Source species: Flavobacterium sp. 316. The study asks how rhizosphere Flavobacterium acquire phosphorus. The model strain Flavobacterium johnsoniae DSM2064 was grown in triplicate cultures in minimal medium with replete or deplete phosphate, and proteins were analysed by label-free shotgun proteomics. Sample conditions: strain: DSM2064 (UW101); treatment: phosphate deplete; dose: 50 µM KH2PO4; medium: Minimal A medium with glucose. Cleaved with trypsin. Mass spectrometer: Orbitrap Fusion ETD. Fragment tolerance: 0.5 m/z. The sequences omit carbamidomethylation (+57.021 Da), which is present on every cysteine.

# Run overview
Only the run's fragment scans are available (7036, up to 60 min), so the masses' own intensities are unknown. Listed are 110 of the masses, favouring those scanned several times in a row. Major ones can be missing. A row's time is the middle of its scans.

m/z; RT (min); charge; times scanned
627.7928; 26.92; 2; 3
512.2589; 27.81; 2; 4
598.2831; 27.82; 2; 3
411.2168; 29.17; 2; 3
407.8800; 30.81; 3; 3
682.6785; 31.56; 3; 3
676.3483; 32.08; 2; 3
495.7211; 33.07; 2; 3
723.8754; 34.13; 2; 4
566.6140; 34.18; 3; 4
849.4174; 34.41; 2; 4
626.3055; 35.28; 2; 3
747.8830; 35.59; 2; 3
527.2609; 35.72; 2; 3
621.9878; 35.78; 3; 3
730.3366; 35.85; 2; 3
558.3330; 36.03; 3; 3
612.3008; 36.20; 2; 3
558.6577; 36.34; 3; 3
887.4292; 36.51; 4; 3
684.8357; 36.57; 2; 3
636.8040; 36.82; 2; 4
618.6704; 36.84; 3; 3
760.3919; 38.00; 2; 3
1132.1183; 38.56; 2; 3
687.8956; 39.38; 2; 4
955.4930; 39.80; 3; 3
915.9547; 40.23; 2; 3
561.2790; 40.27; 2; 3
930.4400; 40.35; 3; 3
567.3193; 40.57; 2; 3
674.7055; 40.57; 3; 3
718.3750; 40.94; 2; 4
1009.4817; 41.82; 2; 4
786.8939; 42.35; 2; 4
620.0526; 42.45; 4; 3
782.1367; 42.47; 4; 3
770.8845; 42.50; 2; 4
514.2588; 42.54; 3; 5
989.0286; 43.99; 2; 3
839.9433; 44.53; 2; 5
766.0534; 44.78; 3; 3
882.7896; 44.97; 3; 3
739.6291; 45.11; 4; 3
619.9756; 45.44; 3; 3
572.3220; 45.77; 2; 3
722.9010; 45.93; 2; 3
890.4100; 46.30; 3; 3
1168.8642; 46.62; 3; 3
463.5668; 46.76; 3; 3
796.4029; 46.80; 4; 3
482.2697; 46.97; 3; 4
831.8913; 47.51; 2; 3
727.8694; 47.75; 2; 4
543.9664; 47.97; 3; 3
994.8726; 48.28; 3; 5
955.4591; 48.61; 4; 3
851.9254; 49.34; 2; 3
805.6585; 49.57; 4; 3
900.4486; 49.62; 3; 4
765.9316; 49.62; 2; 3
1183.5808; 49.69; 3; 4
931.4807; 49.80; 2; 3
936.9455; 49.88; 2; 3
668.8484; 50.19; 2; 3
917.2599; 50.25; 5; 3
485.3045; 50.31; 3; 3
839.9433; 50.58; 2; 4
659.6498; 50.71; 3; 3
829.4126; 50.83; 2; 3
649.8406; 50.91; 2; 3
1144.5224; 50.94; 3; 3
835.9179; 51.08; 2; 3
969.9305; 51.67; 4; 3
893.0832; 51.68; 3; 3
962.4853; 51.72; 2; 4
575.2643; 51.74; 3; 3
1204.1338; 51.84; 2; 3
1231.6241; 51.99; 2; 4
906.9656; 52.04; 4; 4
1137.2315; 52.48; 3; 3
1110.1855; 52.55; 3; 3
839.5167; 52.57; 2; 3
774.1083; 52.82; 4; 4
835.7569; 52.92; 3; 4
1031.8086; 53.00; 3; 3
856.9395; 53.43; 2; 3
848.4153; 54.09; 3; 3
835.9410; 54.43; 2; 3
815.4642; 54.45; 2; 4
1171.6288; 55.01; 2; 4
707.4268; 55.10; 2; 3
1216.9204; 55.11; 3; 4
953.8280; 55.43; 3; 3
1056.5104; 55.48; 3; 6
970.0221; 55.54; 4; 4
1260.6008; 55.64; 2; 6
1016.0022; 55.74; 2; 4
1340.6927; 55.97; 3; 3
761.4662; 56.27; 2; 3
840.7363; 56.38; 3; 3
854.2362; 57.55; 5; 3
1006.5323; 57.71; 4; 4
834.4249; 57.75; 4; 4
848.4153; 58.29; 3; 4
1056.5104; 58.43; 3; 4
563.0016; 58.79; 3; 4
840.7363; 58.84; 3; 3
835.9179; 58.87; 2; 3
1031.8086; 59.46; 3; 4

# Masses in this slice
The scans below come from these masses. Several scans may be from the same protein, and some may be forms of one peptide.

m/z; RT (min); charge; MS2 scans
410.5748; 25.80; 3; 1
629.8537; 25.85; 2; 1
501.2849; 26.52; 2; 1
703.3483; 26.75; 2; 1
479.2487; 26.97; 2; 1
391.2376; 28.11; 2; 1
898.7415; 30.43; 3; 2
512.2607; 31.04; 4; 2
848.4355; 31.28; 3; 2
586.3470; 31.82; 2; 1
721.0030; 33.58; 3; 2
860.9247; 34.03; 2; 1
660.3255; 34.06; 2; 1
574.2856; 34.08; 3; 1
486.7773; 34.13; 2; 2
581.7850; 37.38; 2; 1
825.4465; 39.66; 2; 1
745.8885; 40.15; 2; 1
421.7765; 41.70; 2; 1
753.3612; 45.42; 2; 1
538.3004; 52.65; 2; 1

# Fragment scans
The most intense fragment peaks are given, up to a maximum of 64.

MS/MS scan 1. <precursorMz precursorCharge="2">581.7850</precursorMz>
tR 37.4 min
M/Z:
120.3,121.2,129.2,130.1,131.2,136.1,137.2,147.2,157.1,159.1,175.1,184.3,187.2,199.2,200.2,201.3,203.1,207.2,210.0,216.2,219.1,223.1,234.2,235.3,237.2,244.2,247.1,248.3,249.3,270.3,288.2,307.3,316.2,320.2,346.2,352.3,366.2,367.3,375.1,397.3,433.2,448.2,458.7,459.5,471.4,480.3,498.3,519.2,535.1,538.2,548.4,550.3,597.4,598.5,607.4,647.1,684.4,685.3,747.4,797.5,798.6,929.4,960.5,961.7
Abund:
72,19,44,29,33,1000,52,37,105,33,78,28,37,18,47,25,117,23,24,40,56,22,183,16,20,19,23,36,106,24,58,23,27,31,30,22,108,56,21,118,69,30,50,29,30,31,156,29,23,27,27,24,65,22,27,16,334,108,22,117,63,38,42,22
Peak assignments: 147.2 [y1 +K] | 234.2 [y2 +S] | 397.3 [y3 +Y] | 498.3 [y4 +T] | 597.4 [y5 +V] | 684.4 [y6 +S] | 797.5 [y7 +I] | 960.5 [y8 +Y] | 203.1 [b2 +SD] | 366.2 [b3 +Y] | 929.4 [b8] | 129.2 [y1-18] | 216.2 [y2-18] | 480.3 [y4-18] | 175.1 [a2] | 136.1 [imm. Y] | 598.5 [y5 isotope] | 685.3 [y6 isotope] | 798.6 [y7 isotope] | 961.7 [y8 isotope]
Match: SDYISVTYSK 0.99
Protein: Pectate lyase (SAMN02927916_1365, A0ABY0LHB7, Flavobacterium anhuiense)

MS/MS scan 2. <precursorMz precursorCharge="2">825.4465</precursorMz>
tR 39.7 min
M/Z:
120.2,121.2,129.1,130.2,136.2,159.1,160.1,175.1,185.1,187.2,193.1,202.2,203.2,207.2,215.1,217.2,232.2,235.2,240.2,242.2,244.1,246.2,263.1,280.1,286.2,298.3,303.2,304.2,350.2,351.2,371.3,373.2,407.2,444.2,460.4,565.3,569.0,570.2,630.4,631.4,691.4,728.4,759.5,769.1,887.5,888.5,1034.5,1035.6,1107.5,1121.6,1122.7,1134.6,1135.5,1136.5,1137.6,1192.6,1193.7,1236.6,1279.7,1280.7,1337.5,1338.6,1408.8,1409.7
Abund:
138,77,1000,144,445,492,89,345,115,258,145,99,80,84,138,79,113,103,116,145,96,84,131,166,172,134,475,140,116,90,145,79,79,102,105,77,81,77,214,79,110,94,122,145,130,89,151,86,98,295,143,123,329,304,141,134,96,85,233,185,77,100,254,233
Peak assignments: 175.1 [y1 +R] | 460.4 [y4 +ATL] | 630.4 [y6 +GL] | 759.5 [y7 +E] | 887.5 [y8 +Q] | 444.2 [y8(2+)] | 1034.5 [y9 +F] | 1121.6 [y10 +S] | 1192.6 [y11 +A] | 1279.7 [y12 +S] | 1408.8 [y13 +E] | 769.1 [y14(2+) +K] | 242.2 [b2 +IK] | 371.3 [b3 +E] | 373.2 [b7-18(2+)] | 120.2 [imm. F] | 631.4 [y6 isotope] | 888.5 [y8 isotope] | 1035.6 [y9 isotope] | 1122.7 [y10 isotope] | 1193.7 [y11 isotope] | 1280.7 [y12 isotope] | 1409.7 [y13 isotope]
Match: IKESASFQEGLATLR 0.99
Protein: Peptidyl-dipeptidase Dcp (SAMN02927916_3538, A0ABY0LZG6, Flavobacterium anhuiense)

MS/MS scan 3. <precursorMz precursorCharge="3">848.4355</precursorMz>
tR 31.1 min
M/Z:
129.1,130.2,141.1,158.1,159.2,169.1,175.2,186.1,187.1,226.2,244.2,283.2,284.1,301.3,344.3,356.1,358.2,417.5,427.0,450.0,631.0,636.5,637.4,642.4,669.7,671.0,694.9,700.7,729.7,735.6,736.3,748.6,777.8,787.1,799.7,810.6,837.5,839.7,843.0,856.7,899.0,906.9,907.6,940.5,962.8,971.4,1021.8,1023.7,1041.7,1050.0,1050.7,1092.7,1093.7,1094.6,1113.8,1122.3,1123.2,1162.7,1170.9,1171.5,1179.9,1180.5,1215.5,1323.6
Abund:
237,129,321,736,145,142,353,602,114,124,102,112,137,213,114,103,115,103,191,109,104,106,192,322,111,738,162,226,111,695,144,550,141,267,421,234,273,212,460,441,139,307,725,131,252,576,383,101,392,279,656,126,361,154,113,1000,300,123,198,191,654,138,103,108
Peak assignments: 175.2 [y1 +R] | 450.0 [y7(2+)] | 642.4 [y11(2+)] | 671.0 [y12(2+) +G] | 735.6 [y13(2+) +E] | 799.7 [y14(2+) +K] | 856.7 [y15(2+) +N] | 906.9 [y16(2+) +T] | 971.4 [y17(2+) +Q] | 1021.8 [y18(2+) +T] | 1050.0 [y19(2+) +G] | 700.7 [y19(3+)] | 1093.7 [y20(2+) +S] | 729.7 [y20(3+)] | 1122.3 [y21(2+) +G] | 748.6 [y21(3+)] | 1179.9 [y22(2+) +D] | 1215.5 [y23(2+) +A] | 810.6 [y23(3+)] | 186.1 [b2 +NA] | 301.3 [b3 +D] | 358.2 [b4 +G] | 631.0 [b13(2+)] | 169.1 [b2-17] | 283.2 [b3-18] | 284.1 [b3-17] | 158.1 [a2]
Match: NADGSGTQTNKEGGQTVIIRNVQR 0.99
Protein: Lipoprotein (NU08_3932, A0A444VUB9, Flavobacterium anhuiense)

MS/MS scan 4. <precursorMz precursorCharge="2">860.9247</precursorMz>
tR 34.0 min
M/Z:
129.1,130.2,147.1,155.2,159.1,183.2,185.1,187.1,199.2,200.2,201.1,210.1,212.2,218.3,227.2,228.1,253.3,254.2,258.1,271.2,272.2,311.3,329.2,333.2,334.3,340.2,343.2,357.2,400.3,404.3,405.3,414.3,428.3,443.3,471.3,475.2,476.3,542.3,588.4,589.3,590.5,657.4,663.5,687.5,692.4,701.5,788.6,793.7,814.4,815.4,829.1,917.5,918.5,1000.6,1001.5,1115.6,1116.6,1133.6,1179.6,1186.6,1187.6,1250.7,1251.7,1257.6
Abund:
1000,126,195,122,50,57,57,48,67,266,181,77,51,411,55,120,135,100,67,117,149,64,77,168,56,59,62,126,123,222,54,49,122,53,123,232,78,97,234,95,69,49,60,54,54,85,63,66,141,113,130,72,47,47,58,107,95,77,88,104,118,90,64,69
Peak assignments: 147.1 [y1 +K] | 218.3 [y2 +A] | 333.2 [y3 +D] | 404.3 [y4 +A] | 475.2 [y5 +A] | 588.4 [y6 +L] | 701.5 [y7 +I] | 788.6 [y8 +S] | 917.5 [y9 +Q(deam)] | 1179.6 [y11 +DM(ox)] | 1250.7 [y12 +A] | 200.2 [b2 +AK] | 271.2 [b3 +A] | 400.3 [b4 +E] | 471.3 [b5 +A] | 542.3 [b6 +A] | 657.4 [b7 +D] | 1133.6 [b11] | 129.1 [y1-18] | 183.2 [b2-17] | 253.3 [b3-18] | 1115.6 [b11-18] | 443.3 [a5] | 405.3 [y4 isotope] | 476.3 [y5 isotope] | 589.3 [y6 isotope] | 918.5 [y9 isotope] | 1116.6 [b11-18 isotope] | 1251.7 [y12 isotope]
Match: AKAEAADM(ox)Q(deam)SILAADAK 0.98
Protein: Protein involved in gliding motility SprD (SAMN02927916_0929, A0ABY0LC92, Flavobacterium anhuiense)

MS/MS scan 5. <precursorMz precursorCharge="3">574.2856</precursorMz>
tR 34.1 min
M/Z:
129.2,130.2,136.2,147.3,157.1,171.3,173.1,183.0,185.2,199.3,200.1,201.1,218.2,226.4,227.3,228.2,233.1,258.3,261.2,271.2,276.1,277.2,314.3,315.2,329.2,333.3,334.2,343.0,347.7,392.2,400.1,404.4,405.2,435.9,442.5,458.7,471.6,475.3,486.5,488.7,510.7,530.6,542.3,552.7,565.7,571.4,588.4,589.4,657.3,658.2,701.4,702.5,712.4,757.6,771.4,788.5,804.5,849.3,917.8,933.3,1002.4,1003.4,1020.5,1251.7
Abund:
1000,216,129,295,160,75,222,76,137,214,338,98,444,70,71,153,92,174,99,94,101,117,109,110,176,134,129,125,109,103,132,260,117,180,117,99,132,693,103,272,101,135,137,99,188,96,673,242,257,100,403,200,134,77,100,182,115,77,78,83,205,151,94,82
The same neutral mass as scan 4, in a different charge state and at about the same time. The peaks in common include that scan's y1, y2, y3, y4, y5, y6, y7 and y8.
Peak assignments: 147.3 [y1 +K] | 218.2 [y2 +A] | 333.3 [y3 +D] | 404.4 [y4 +A] | 475.3 [y5 +A] | 588.4 [y6 +L] | 701.4 [y7 +I] | 788.5 [y8 +S] | 200.1 [b2 +AK] | 271.2 [b3 +A] | 136.2 [b3(2+)] | 542.3 [b6 +EAA] | 657.3 [b7 +D] | 329.2 [b7(2+)] | 804.5 [b8 +M(ox)] | 933.3 [b9 +Q(deam)] | 1020.5 [b10 +S] | 510.7 [b10(2+)] | 129.2 [y1-18] | 315.2 [y3-18] | 571.4 [y6-17] | 183.0 [b2-17] | 227.3 [b5-18(2+)] | 1002.4 [b10-18] | 589.4 [y6 isotope] | 658.2 [b7 isotope] | 702.5 [y7 isotope] | 1003.4 [b10-18 isotope]
Match: AKAEAADM(ox)Q(deam)SILAADAK 0.99
Protein: Protein involved in gliding motility SprD (SAMN02927916_0929, A0ABY0LC92, Flavobacterium anhuiense)

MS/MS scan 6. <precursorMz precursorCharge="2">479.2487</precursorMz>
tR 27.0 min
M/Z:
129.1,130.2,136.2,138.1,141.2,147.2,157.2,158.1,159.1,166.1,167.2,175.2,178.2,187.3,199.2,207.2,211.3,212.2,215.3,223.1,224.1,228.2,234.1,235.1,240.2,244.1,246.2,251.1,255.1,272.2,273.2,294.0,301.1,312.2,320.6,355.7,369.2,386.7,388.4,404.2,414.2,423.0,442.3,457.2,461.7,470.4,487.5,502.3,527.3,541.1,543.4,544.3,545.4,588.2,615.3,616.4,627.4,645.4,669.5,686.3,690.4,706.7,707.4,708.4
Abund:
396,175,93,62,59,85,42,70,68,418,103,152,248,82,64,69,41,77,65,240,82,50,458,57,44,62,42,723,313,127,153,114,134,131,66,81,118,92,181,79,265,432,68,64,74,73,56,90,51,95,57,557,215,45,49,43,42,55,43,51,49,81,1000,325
Peak assignments: 175.2 [y1 +R] | 272.2 [y2 +P] | 544.3 [y5 +GTN] | 707.4 [y6 +Y] | 423.0 [y7(2+) +H] | 251.1 [b2 +LH] | 414.2 [b3 +Y] | 686.3 [b6 +GTN] | 157.2 [y1-18] | 158.1 [y1-17] | 369.2 [y3-17] | 527.3 [y5-17] | 690.4 [y6-17] | 223.1 [a2] | 136.2 [imm. Y] | 545.4 [y5 isotope] | 708.4 [y6 isotope]
Match: LHYGTNPR 0.99
Protein: Type I phosphodiesterase / nucleotide pyrophosphatase (BB050_00780, A0AAC9CXK7, Flavobacterium anhuiense)

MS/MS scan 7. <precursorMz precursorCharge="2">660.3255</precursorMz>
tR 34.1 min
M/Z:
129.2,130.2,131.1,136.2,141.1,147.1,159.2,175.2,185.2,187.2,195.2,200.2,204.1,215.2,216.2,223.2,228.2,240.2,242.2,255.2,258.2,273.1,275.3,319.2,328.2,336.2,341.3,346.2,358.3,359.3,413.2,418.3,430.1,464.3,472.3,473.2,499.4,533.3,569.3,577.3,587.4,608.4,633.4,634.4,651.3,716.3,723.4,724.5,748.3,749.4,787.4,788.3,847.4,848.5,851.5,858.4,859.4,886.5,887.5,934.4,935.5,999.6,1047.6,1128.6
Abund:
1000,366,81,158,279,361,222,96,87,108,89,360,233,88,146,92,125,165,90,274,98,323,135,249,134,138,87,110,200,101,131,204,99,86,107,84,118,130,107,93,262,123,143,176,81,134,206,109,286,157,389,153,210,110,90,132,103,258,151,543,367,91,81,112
Peak assignments: 147.1 [y1 +K] | 204.1 [y2 +G] | 319.2 [y3 +D] | 418.3 [y4 +V] | 533.3 [y5 +D] | 634.4 [y6 +T] | 748.3 [y7 +N] | 847.4 [y8 +V] | 934.4 [y9 +S] | 1047.6 [y10 +I] | 159.2 [b2 +GT] | 273.1 [b3 +N] | 473.2 [b5 +IS] | 787.4 [b8 +VNT] | 129.2 [y1-18] | 141.1 [b2-18] | 255.2 [b3-18] | 358.3 [a4] | 651.3 [precursor-18(2+)] | 749.4 [y7 isotope] | 788.3 [b8 isotope] | 848.5 [y8 isotope] | 935.5 [y9 isotope]
Match: GTNISVNTDVDGK 0.99
Protein: Outer membrane receptor proteins, mostly Fe transport (SAMN02927916_4304, A0ABY0M312, Flavobacterium anhuiense)

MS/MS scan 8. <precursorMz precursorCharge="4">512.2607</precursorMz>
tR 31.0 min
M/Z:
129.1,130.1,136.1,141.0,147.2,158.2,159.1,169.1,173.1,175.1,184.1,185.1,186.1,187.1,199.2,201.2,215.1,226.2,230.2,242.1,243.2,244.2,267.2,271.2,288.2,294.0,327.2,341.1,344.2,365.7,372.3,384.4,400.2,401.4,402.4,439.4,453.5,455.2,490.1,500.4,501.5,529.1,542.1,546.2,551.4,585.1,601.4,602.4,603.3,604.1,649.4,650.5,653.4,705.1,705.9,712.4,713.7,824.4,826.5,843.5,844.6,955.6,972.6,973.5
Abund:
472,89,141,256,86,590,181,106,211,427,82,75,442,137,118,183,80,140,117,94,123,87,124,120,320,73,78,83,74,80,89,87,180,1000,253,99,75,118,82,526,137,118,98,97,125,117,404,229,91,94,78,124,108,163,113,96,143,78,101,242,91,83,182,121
Against scan 3, this peptide measures about 497.27 Da lighter. Shared peaks include scan 3's b2 and y1. Moved by the same mass, divided by the ion's charge: scan 3's y7(2+) to 201.2 (y3(2+) here).
Peak assignments: 175.1 [y1 +R] | 288.2 [y2 +I] | 401.4 [y3 +I] | 201.2 [y3(2+)] | 500.4 [y4 +V] | 601.4 [y5 +T] | 843.5 [y8 +GGQ] | 972.6 [y9 +E] | 186.1 [b2 +NA] | 271.2 [y2-17] | 826.5 [y8-17] | 955.6 [y9-17] | 649.4 [y12-18(2+)] | 341.1 [b4-17] | 158.2 [a2] | 402.4 [y3 isotope] | 501.5 [y4 isotope] | 844.6 [y8 isotope] | 973.5 [y9 isotope]
Match: NADGSGTQTNKEGGQTVIIR 0.99
Protein: Lipoprotein (NU08_3932, A0A444VUB9, Flavobacterium anhuiense)

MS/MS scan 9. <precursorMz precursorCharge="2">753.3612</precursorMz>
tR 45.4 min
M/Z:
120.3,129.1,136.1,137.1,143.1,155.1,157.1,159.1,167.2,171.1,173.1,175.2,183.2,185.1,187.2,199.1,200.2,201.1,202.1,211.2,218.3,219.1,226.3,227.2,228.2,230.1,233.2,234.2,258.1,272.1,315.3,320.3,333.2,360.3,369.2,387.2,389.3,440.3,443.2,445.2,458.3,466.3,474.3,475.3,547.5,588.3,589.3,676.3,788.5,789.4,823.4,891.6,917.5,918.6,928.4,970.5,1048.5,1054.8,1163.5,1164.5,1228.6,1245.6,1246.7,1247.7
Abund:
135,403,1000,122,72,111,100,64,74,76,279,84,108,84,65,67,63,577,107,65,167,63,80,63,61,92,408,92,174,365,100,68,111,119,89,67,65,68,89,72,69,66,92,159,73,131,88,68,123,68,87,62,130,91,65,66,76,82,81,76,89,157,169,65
Against scan 4, this peptide measures about 215.13 Da lighter. Shared peaks include scan 4's y2, y3, y5, y6, y8 and y9.
Peak assignments: 218.3 [y2 +AK] | 333.2 [y3 +D] | 475.3 [y5 +AA] | 588.3 [y6 +L] | 788.5 [y8 +SI] | 917.5 [y9 +Q(deam)] | 1048.5 [y10 +M] | 1163.5 [y11 +D] | 201.1 [b2 +AE] | 272.1 [b3 +A] | 129.1 [y1-18] | 387.2 [y4-17] | 183.2 [b2-18] | 440.3 [b5-18] | 173.1 [a2] | 315.3 [a4 or y3-18] | 789.4 [y8 isotope] | 918.6 [y9 isotope]
Match: AEAADMQ(deam)SILAADAK 0.98
Protein: Protein involved in gliding motility SprD (SAMN02927916_0929, A0ABY0LC92, Flavobacterium anhuiense)

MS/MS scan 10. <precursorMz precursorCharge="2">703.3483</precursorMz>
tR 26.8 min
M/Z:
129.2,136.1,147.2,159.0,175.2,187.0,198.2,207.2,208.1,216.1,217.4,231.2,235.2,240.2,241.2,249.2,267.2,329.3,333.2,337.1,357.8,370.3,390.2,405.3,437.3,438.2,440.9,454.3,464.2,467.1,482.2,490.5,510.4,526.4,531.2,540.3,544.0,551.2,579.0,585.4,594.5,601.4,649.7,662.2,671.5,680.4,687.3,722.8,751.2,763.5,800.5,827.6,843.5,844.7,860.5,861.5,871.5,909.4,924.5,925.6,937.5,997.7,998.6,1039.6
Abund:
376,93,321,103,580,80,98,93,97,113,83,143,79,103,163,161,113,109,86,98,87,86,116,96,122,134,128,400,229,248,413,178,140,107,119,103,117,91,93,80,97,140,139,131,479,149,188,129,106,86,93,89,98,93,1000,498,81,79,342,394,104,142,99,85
Peak assignments: 175.2 [y1 +R] | 680.4 [y5] | 827.6 [y6 +M(ox)] | 924.5 [y7 +P] | 216.1 [b3 +GGT] | 482.2 [b5 +EH] | 198.2 [b3-18] | 464.2 [b5-18] | 136.1 [imm. Y]
Match: GGTEHPM(ox)TLYKR 0.99
Protein: Peptidyl-dipeptidase Dcp (SAMN02927916_3538, A0ABY0LZG6, Flavobacterium anhuiense)

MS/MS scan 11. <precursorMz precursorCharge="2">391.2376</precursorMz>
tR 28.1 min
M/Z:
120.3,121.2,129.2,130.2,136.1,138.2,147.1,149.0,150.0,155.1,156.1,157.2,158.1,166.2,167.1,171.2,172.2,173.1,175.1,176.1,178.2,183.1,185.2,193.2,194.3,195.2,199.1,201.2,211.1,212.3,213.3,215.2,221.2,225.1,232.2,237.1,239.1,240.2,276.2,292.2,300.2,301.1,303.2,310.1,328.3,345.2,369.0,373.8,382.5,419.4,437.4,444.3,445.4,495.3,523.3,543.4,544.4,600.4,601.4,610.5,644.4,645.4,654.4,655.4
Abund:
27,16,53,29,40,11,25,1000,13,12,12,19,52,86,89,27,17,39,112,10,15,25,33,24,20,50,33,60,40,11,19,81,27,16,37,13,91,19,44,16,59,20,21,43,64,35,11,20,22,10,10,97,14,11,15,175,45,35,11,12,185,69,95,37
Peak assignments: 175.1 [y1 +R] | 232.2 [y2 +G] | 345.2 [y3 +I] | 444.3 [y4 +V] | 543.4 [y5 +V] | 644.4 [y6 +T] | 239.1 [b2 +HT] | 158.1 [y1-17] | 215.2 [y2-17] | 328.3 [y3-17] | 221.2 [b2-18] | 211.1 [a2] | 310.1 [a3] | 445.4 [y4 isotope] | 544.4 [y5 isotope] | 645.4 [y6 isotope]
Match: HTVVIGR 0.99
Protein: Bifunctional protein FolD (folD, A0ABY0M461, Flavobacterium anhuiense)

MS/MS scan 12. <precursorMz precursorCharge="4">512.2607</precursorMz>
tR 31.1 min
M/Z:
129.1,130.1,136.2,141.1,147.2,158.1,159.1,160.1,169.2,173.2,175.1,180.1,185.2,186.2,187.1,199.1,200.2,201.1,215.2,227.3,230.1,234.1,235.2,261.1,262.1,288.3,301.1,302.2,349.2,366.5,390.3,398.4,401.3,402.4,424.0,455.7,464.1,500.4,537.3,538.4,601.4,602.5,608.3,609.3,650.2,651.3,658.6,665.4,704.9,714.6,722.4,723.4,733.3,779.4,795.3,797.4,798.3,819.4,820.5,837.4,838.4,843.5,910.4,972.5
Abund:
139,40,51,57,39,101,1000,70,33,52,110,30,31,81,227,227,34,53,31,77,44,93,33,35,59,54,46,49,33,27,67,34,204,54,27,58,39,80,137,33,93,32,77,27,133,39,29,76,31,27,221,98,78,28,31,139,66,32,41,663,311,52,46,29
The same precursor as scan 8 and at about the same time. Shared peaks include that scan's b2, y1, y2, y3, y4, y5, y8 and y9.
Peak assignments: 175.1 [y1 +R] | 288.3 [y2 +I] | 401.3 [y3 +I] | 500.4 [y4 +V] | 601.4 [y5 +T] | 843.5 [y8 +GGQ] | 972.5 [y9 +E] | 658.6 [y12(2+) +TNK] | 722.4 [y13(2+) +Q] | 186.2 [b2 +NA] | 301.1 [b3 +D] | 158.1 [a2 or y1-17] | 650.2 [b14-18(2+) or y12-17(2+)] | 402.4 [y3 isotope]
Match: NADGSGTQTNKEGGQTVIIR 0.99
Protein: Lipoprotein (NU08_3932, A0A444VUB9, Flavobacterium anhuiense)

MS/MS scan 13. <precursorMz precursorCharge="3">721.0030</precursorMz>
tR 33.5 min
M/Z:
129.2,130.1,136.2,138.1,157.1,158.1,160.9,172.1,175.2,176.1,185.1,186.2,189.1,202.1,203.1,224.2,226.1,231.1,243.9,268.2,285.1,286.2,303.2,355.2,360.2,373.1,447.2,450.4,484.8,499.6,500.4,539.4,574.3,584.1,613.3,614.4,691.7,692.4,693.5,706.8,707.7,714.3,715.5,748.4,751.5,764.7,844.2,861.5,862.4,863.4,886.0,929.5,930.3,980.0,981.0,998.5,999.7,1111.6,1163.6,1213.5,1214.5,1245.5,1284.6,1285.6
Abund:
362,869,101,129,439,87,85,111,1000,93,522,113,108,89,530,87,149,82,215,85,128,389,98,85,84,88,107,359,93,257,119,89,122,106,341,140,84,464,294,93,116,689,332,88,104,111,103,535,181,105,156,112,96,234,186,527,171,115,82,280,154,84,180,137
Peak assignments: no assignments
Match: unknown

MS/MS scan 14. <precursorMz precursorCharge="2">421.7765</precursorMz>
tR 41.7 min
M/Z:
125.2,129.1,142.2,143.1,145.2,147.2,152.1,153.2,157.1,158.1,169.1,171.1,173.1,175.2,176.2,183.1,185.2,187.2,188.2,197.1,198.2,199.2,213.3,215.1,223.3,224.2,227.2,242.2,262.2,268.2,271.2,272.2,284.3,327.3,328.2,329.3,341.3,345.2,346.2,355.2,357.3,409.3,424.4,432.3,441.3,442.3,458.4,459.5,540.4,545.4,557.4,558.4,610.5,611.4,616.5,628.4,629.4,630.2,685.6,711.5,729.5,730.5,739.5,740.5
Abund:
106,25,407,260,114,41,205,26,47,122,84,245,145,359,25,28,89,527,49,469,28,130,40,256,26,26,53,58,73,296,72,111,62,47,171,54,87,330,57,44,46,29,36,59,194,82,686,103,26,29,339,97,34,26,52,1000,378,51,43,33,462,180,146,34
Peak assignments: 175.2 [y1 +R] | 345.2 [y3 +GL] | 458.4 [y4 +L] | 557.4 [y5 +V] | 628.4 [y6 +A] | 729.5 [y7 +T] | 215.1 [b2 +LT] | 157.1 [y1-18] | 158.1 [y1-17] | 271.2 [y2-17] | 327.3 [y3-18] | 328.2 [y3-17] | 441.3 [y4-17] | 540.4 [y5-17] | 711.5 [y7-18] | 197.1 [b2-18] | 268.2 [b3-18] | 187.2 [a2] | 357.3 [a4] | 459.5 [y4 isotope] | 558.4 [y5 isotope] | 629.4 [y6 isotope] | 730.5 [y7 isotope]
Match: LTAVLGLR 0.99
Protein: Outer membrane receptor proteins, mostly Fe transport (SAMN02927916_4304, A0ABY0M312, Flavobacterium anhuiense)

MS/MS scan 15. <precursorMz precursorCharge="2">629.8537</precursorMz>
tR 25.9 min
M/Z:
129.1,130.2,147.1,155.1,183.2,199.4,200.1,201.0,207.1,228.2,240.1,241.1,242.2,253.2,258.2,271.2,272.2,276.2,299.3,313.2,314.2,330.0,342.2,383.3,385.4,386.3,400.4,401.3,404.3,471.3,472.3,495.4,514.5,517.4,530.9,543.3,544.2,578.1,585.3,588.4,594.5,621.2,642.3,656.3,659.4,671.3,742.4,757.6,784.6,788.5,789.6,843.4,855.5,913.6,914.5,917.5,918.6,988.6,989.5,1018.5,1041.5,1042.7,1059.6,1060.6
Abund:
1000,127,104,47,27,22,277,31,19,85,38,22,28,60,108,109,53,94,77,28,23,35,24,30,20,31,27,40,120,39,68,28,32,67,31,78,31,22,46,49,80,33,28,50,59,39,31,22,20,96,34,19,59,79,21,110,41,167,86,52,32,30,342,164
Peak assignments: 147.1 [y1 +K] | 276.2 [y2 +E] | 404.3 [y3 +K] | 517.4 [y4 +L] | 588.4 [y5 +A] | 659.4 [y6 +A] | 788.5 [y7 +E] | 917.5 [y8 +E] | 988.6 [y9 +A] | 1059.6 [y10 +A] | 200.1 [b2 +AK] | 271.2 [b3 +A] | 342.2 [b4 +A] | 471.3 [b5 +E] | 671.3 [b7 +EA] | 742.4 [b8 +A] | 855.5 [b9 +L] | 129.1 [y1-18] | 258.2 [y2-18] | 386.3 [y3-18] | 1041.5 [y10-18] | 183.2 [b2-17] | 253.2 [b3-18] | 789.6 [y7 isotope] | 918.6 [y8 isotope] | 989.5 [y9 isotope] | 1060.6 [y10 isotope]
Match: AKAAEEAALKEK 0.99
Protein: Protein involved in gliding motility SprD (SAMN02927916_0929, A0ABY0LC92, Flavobacterium anhuiense)

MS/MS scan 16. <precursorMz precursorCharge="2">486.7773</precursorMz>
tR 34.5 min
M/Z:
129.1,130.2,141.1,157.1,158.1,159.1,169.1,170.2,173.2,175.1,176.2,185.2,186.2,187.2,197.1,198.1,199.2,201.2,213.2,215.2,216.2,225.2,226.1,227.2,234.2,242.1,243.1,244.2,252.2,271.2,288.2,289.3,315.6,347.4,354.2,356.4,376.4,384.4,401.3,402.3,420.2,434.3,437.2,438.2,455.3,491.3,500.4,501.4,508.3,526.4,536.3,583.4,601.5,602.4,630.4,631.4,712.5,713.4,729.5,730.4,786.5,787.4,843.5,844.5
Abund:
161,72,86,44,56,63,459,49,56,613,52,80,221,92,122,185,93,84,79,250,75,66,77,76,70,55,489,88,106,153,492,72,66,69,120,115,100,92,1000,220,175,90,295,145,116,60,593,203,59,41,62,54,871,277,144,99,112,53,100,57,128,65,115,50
Relative to scan 8, the neutral mass is about 1073.47 Da lighter. Recurring here: scan 8's y1, y2, y3, y4, y5 and y8.
Peak assignments: 175.1 [y1 +R] | 288.2 [y2 +I] | 401.3 [y3 +I] | 500.4 [y4 +V] | 601.5 [y5 +T] | 729.5 [y6 +Q] | 786.5 [y7 +G] | 843.5 [y8 +G] | 157.1 [y1-18] | 158.1 [y1-17] | 271.2 [y2-17] | 583.4 [y5-18] | 712.5 [y6-17] | 169.1 [b2-18] | 226.1 [b3-18] | 354.2 [b4-18] | 455.3 [b5-18] | 159.1 [a2] | 402.3 [y3 isotope] | 501.4 [y4 isotope] | 602.4 [y5 isotope] | 713.4 [y6-17 isotope] | 730.4 [y6 isotope] | 787.4 [y7 isotope] | 844.5 [y8 isotope]
Match: EGGQTVIIR 0.99
Protein: Lipoprotein (NU08_3932, A0A444VUB9, Flavobacterium anhuiense)

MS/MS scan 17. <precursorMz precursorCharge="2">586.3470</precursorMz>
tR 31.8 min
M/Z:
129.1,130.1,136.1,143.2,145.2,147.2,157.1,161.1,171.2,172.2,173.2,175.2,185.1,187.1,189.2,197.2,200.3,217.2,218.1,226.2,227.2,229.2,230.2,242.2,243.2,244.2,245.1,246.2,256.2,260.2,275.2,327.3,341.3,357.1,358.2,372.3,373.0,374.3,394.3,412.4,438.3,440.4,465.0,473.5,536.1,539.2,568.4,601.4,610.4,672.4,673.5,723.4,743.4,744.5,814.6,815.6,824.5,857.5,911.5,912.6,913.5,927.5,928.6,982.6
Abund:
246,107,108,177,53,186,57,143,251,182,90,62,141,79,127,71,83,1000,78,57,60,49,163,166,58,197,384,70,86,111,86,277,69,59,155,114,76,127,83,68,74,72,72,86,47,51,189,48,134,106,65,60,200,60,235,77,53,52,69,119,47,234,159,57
Peak assignments: 147.2 [y1 +K] | 244.2 [y2 +P] | 372.3 [y3 +K] | 601.4 [y5 +QT] | 672.4 [y6 +A] | 743.4 [y7 +A] | 814.6 [y8 +A] | 927.5 [y9 +L] | 245.1 [b2 +MI] | 358.2 [b3 +L] | 928.6 [b9] | 129.1 [y1-18] | 226.2 [y2-18] | 911.5 [b9-17] | 217.2 [a2] | 744.5 [y7 isotope] | 815.6 [y8 isotope]
Match: MILAAAQTKPK 0.99
Protein: Predicted amidohydrolase (SAMN02927916_2923, A0ABY0LV38, Flavobacterium anhuiense)

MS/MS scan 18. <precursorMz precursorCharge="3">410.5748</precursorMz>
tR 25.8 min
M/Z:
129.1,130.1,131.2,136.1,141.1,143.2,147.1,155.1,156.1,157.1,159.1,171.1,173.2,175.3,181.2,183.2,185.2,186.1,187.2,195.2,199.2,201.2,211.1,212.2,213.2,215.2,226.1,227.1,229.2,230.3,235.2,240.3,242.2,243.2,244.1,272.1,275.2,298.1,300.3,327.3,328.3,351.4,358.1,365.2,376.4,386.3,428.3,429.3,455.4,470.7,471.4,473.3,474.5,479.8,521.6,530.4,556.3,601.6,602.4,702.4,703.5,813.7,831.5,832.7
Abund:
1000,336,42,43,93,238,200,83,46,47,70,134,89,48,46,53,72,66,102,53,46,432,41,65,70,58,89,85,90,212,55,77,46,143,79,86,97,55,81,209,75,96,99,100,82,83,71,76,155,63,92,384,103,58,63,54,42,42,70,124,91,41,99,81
Peak assignments: 147.1 [y1 +K] | 275.2 [y2 +K] | 376.4 [y3 +T] | 473.3 [y4 +P] | 201.2 [y5(3+) +K] | 702.4 [y6 +T] | 831.5 [y7 +E] | 530.4 [y9(2+) +DL] | 171.1 [b2 +VA] | 129.1 [y1-18] | 143.2 [a2] | 474.5 [y4 isotope]
Match: VADLETKPTKK 0.99
Protein: DNA topoisomerase 1 (topA, A0AA94F2L9, Flavobacterium columnare)

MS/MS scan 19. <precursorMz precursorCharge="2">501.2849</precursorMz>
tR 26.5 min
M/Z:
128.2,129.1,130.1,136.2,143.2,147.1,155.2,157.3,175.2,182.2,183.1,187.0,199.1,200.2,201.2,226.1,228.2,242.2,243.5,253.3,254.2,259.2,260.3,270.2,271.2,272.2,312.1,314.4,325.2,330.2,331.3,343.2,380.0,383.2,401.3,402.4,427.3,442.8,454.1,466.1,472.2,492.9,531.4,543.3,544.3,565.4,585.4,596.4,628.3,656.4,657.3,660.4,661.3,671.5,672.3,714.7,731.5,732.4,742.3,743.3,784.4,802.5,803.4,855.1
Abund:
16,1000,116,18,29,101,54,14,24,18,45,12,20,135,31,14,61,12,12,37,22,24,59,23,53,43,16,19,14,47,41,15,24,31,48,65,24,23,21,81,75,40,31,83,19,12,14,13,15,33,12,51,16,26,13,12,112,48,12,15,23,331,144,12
Relative to scan 15, this peptide measures about 257.14 Da lighter. The peaks in common include scan 15's b2, b3, b7 and y1. Moved by the same mass: that scan's y4 to 260.3 (y2 here), y6 to 402.4 (y4 here), y7 to 531.4 (y5 here), y8 to 660.4 (y6 here), y9 to 731.5 (y7 here).
Peak assignments: 147.1 [y1 +K] | 260.3 [y2 +L] | 402.4 [y4 +AA] | 531.4 [y5 +E] | 660.4 [y6 +E] | 731.5 [y7 +A] | 802.5 [y8 +A] | 466.1 [y9(2+) +K] | 200.2 [b2 +AK] | 271.2 [b3 +A] | 671.5 [b7] | 129.1 [y1-18] | 784.4 [y8-18] | 183.1 [b2-17] | 253.3 [b3-18] | 661.3 [y6 isotope] | 672.3 [b7 isotope] | 732.4 [y7 isotope] | 803.4 [y8 isotope]
Match: AKAAEEAALK 0.99
Protein: Protein involved in gliding motility SprD (SAMN02927916_0929, A0ABY0LC92, Flavobacterium anhuiense)

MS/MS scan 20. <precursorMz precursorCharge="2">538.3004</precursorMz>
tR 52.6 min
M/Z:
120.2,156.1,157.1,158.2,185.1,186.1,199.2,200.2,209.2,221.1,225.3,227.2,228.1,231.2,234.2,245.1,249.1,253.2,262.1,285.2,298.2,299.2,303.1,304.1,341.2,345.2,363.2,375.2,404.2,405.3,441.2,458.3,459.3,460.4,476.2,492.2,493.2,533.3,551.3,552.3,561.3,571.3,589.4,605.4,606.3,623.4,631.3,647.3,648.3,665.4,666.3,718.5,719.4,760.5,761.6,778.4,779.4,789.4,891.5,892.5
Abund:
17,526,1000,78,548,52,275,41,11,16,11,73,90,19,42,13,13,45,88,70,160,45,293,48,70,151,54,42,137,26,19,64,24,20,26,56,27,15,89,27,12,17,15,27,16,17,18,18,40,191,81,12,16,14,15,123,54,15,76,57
Peak assignments: 156.1 [y1 +H] | 303.1 [y2 +F] | 404.2 [y3 +T] | 551.3 [y4 +F] | 665.4 [y5 +N] | 778.4 [y6 +I] | 891.5 [y7 +L] | 185.1 [b2 +AL] | 298.2 [b3 +L] | 285.2 [y2-18] | 648.3 [y5-17] | 157.1 [a2] | 405.3 [y3 isotope] | 552.3 [y4 isotope] | 666.3 [y5 isotope] | 779.4 [y6 isotope]
Match: ALLINFTFH 0.99
Protein: Outer membrane protein beta-barrel domain-containing protein (BB050_01152, A0AAC9D0P6, Flavobacterium anhuiense)

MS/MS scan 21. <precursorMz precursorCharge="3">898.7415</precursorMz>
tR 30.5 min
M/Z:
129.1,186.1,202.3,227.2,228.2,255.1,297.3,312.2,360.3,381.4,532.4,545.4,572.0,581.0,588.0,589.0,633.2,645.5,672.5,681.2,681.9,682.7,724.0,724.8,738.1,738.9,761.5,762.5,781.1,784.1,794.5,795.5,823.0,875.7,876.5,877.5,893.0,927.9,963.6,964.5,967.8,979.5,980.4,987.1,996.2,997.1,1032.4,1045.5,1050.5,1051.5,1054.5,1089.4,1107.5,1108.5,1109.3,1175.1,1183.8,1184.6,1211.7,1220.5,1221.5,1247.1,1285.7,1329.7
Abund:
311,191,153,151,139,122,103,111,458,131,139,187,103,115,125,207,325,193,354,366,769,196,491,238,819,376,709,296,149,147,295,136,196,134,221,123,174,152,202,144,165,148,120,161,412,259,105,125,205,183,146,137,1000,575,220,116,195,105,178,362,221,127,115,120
Peak assignments: 360.3 [y3 +RGK] | 532.4 [y5 +GD] | 633.2 [y6 +T] | 761.5 [y8 +GA] | 381.4 [y8(2+)] | 876.5 [y9 +D] | 963.6 [y10 +S] | 1050.5 [y11 +S] | 1107.5 [y12 +G] | 1220.5 [y13 +I] | 927.9 [y18(2+)] | 1211.7 [y24(2+)] | 129.1 [b2 +AG] | 186.1 [b3 +G] | 589.0 [b8] | 581.0 [b12(2+)] | 681.2 [b14(2+) +SN] | 738.1 [b15(2+) +L] | 794.5 [b16(2+) +I] | 823.0 [b17(2+) +G] | 967.8 [b20(2+) +SSD] | 645.5 [b20(3+)] | 1032.4 [y11-18] | 1089.4 [y12-18] | 255.1 [b4-18] | 312.2 [b5-18] | 979.5 [b11-18] | 672.5 [b14-18(2+)] | 987.1 [b21-18(2+) or y19-18(2+)] | 996.2 [y19(2+) or b21(2+)] | 893.0 [precursor-18(3+)] | 762.5 [y8 isotope] | 877.5 [y9 isotope] | 964.5 [y10 isotope] | 1108.5 [y12 isotope] | 1221.5 [y13 isotope]
Match: AGGSGGSDDHRYSNLIGSSDGATGDRGK 0.99
Protein: Pectate lyase (SAMN02927916_1365, A0ABY0LHB7, Flavobacterium anhuiense)

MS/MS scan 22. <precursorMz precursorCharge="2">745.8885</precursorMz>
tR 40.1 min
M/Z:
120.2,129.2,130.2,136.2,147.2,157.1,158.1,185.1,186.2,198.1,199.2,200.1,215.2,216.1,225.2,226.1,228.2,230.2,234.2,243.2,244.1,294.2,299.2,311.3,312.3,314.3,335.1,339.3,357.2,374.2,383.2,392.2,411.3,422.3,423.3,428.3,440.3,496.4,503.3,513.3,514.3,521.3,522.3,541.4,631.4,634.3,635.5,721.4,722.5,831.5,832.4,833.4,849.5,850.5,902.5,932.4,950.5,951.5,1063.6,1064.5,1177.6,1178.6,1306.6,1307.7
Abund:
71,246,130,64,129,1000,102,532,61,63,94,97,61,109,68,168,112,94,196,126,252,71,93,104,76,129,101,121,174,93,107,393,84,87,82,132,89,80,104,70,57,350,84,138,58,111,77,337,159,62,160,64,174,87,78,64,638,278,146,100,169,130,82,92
Peak assignments: no assignments
Match: unidentified

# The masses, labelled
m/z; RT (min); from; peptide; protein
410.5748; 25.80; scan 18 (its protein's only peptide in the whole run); VADLETKPTKK; topA (rests on one peptide)
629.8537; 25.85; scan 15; AKAAEEAALKEK; Protein involved in gliding motility SprD (A0ABY0LC92)
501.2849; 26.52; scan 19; AKAAEEAALK; Protein involved in gliding motility SprD (A0ABY0LC92)
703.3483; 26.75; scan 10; GGTEHPM(ox)TLYKR; Peptidyl-dipeptidase Dcp (A0ABY0LZG6)
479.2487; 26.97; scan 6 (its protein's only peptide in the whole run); LHYGTNPR; Type I phosphodiesterase / nucleotide pyrophosphatase (A0AAC9CXK7) (rests on one peptide)
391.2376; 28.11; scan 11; HTVVIGR; folD
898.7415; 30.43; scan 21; AGGSGGSDDHRYSNLIGSSDGATGDRGK; Pectate lyase (A0ABY0LHB7)
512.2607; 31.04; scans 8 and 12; NADGSGTQTNKEGGQTVIIR; Lipoprotein (A0A444VUB9)
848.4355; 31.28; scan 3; NADGSGTQTNKEGGQTVIIRNVQR; Lipoprotein (A0A444VUB9)
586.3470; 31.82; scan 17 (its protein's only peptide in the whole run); MILAAAQTKPK; Predicted amidohydrolase (A0ABY0LV38) (rests on one peptide)
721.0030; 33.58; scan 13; unlabelled; -
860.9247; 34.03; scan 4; AKAEAADM(ox)Q(deam)SILAADAK; Protein involved in gliding motility SprD (A0ABY0LC92)
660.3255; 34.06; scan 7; GTNISVNTDVDGK; Outer membrane receptor proteins, mostly Fe transport (A0ABY0M312)
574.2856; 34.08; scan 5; AKAEAADM(ox)Q(deam)SILAADAK; Protein involved in gliding motility SprD (A0ABY0LC92)
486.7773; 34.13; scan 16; EGGQTVIIR; Lipoprotein (A0A444VUB9)
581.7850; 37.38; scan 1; SDYISVTYSK; Pectate lyase (A0ABY0LHB7)
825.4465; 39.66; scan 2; IKESASFQEGLATLR; Peptidyl-dipeptidase Dcp (A0ABY0LZG6)
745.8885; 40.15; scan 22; unlabelled; -
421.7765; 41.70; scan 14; LTAVLGLR; Outer membrane receptor proteins, mostly Fe transport (A0ABY0M312)
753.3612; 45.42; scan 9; AEAADMQ(deam)SILAADAK; Protein involved in gliding motility SprD (A0ABY0LC92)
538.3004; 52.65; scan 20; ALLINFTFH; Outer membrane protein beta-barrel domain-containing protein (A0AAC9D0P6)

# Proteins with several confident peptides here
- Scans 1 and 21: 2 peptides of Pectate lyase (SAMN02927916_1365, A0ABY0LHB7, Flavobacterium anhuiense). These scans cover residues 199-208 and 217-244 of its 372 residues.
- Scans 2 and 10: 2 peptides of Peptidyl-dipeptidase Dcp (SAMN02927916_3538, A0ABY0LZG6, Flavobacterium anhuiense). These scans cover residues 533-547 and 646-657 of its 675 residues.
- Scans 3, 8, 12 and 16: 3 peptides of Lipoprotein (NU08_3932, A0A444VUB9, Flavobacterium anhuiense). These scans cover residues 469-492 of its 492 residues.
- Scans 4, 5, 9, 15 and 19: 4 peptides of Protein involved in gliding motility SprD (SAMN02927916_0929, A0ABY0LC92, Flavobacterium anhuiense). These scans cover residues 642-658 and 702-713 of its 1579 residues.
- Scans 7 and 14: 2 peptides of Outer membrane receptor proteins, mostly Fe transport (SAMN02927916_4304, A0ABY0M312, Flavobacterium anhuiense). These scans cover residues 49-61 and 605-612 of its 918 residues.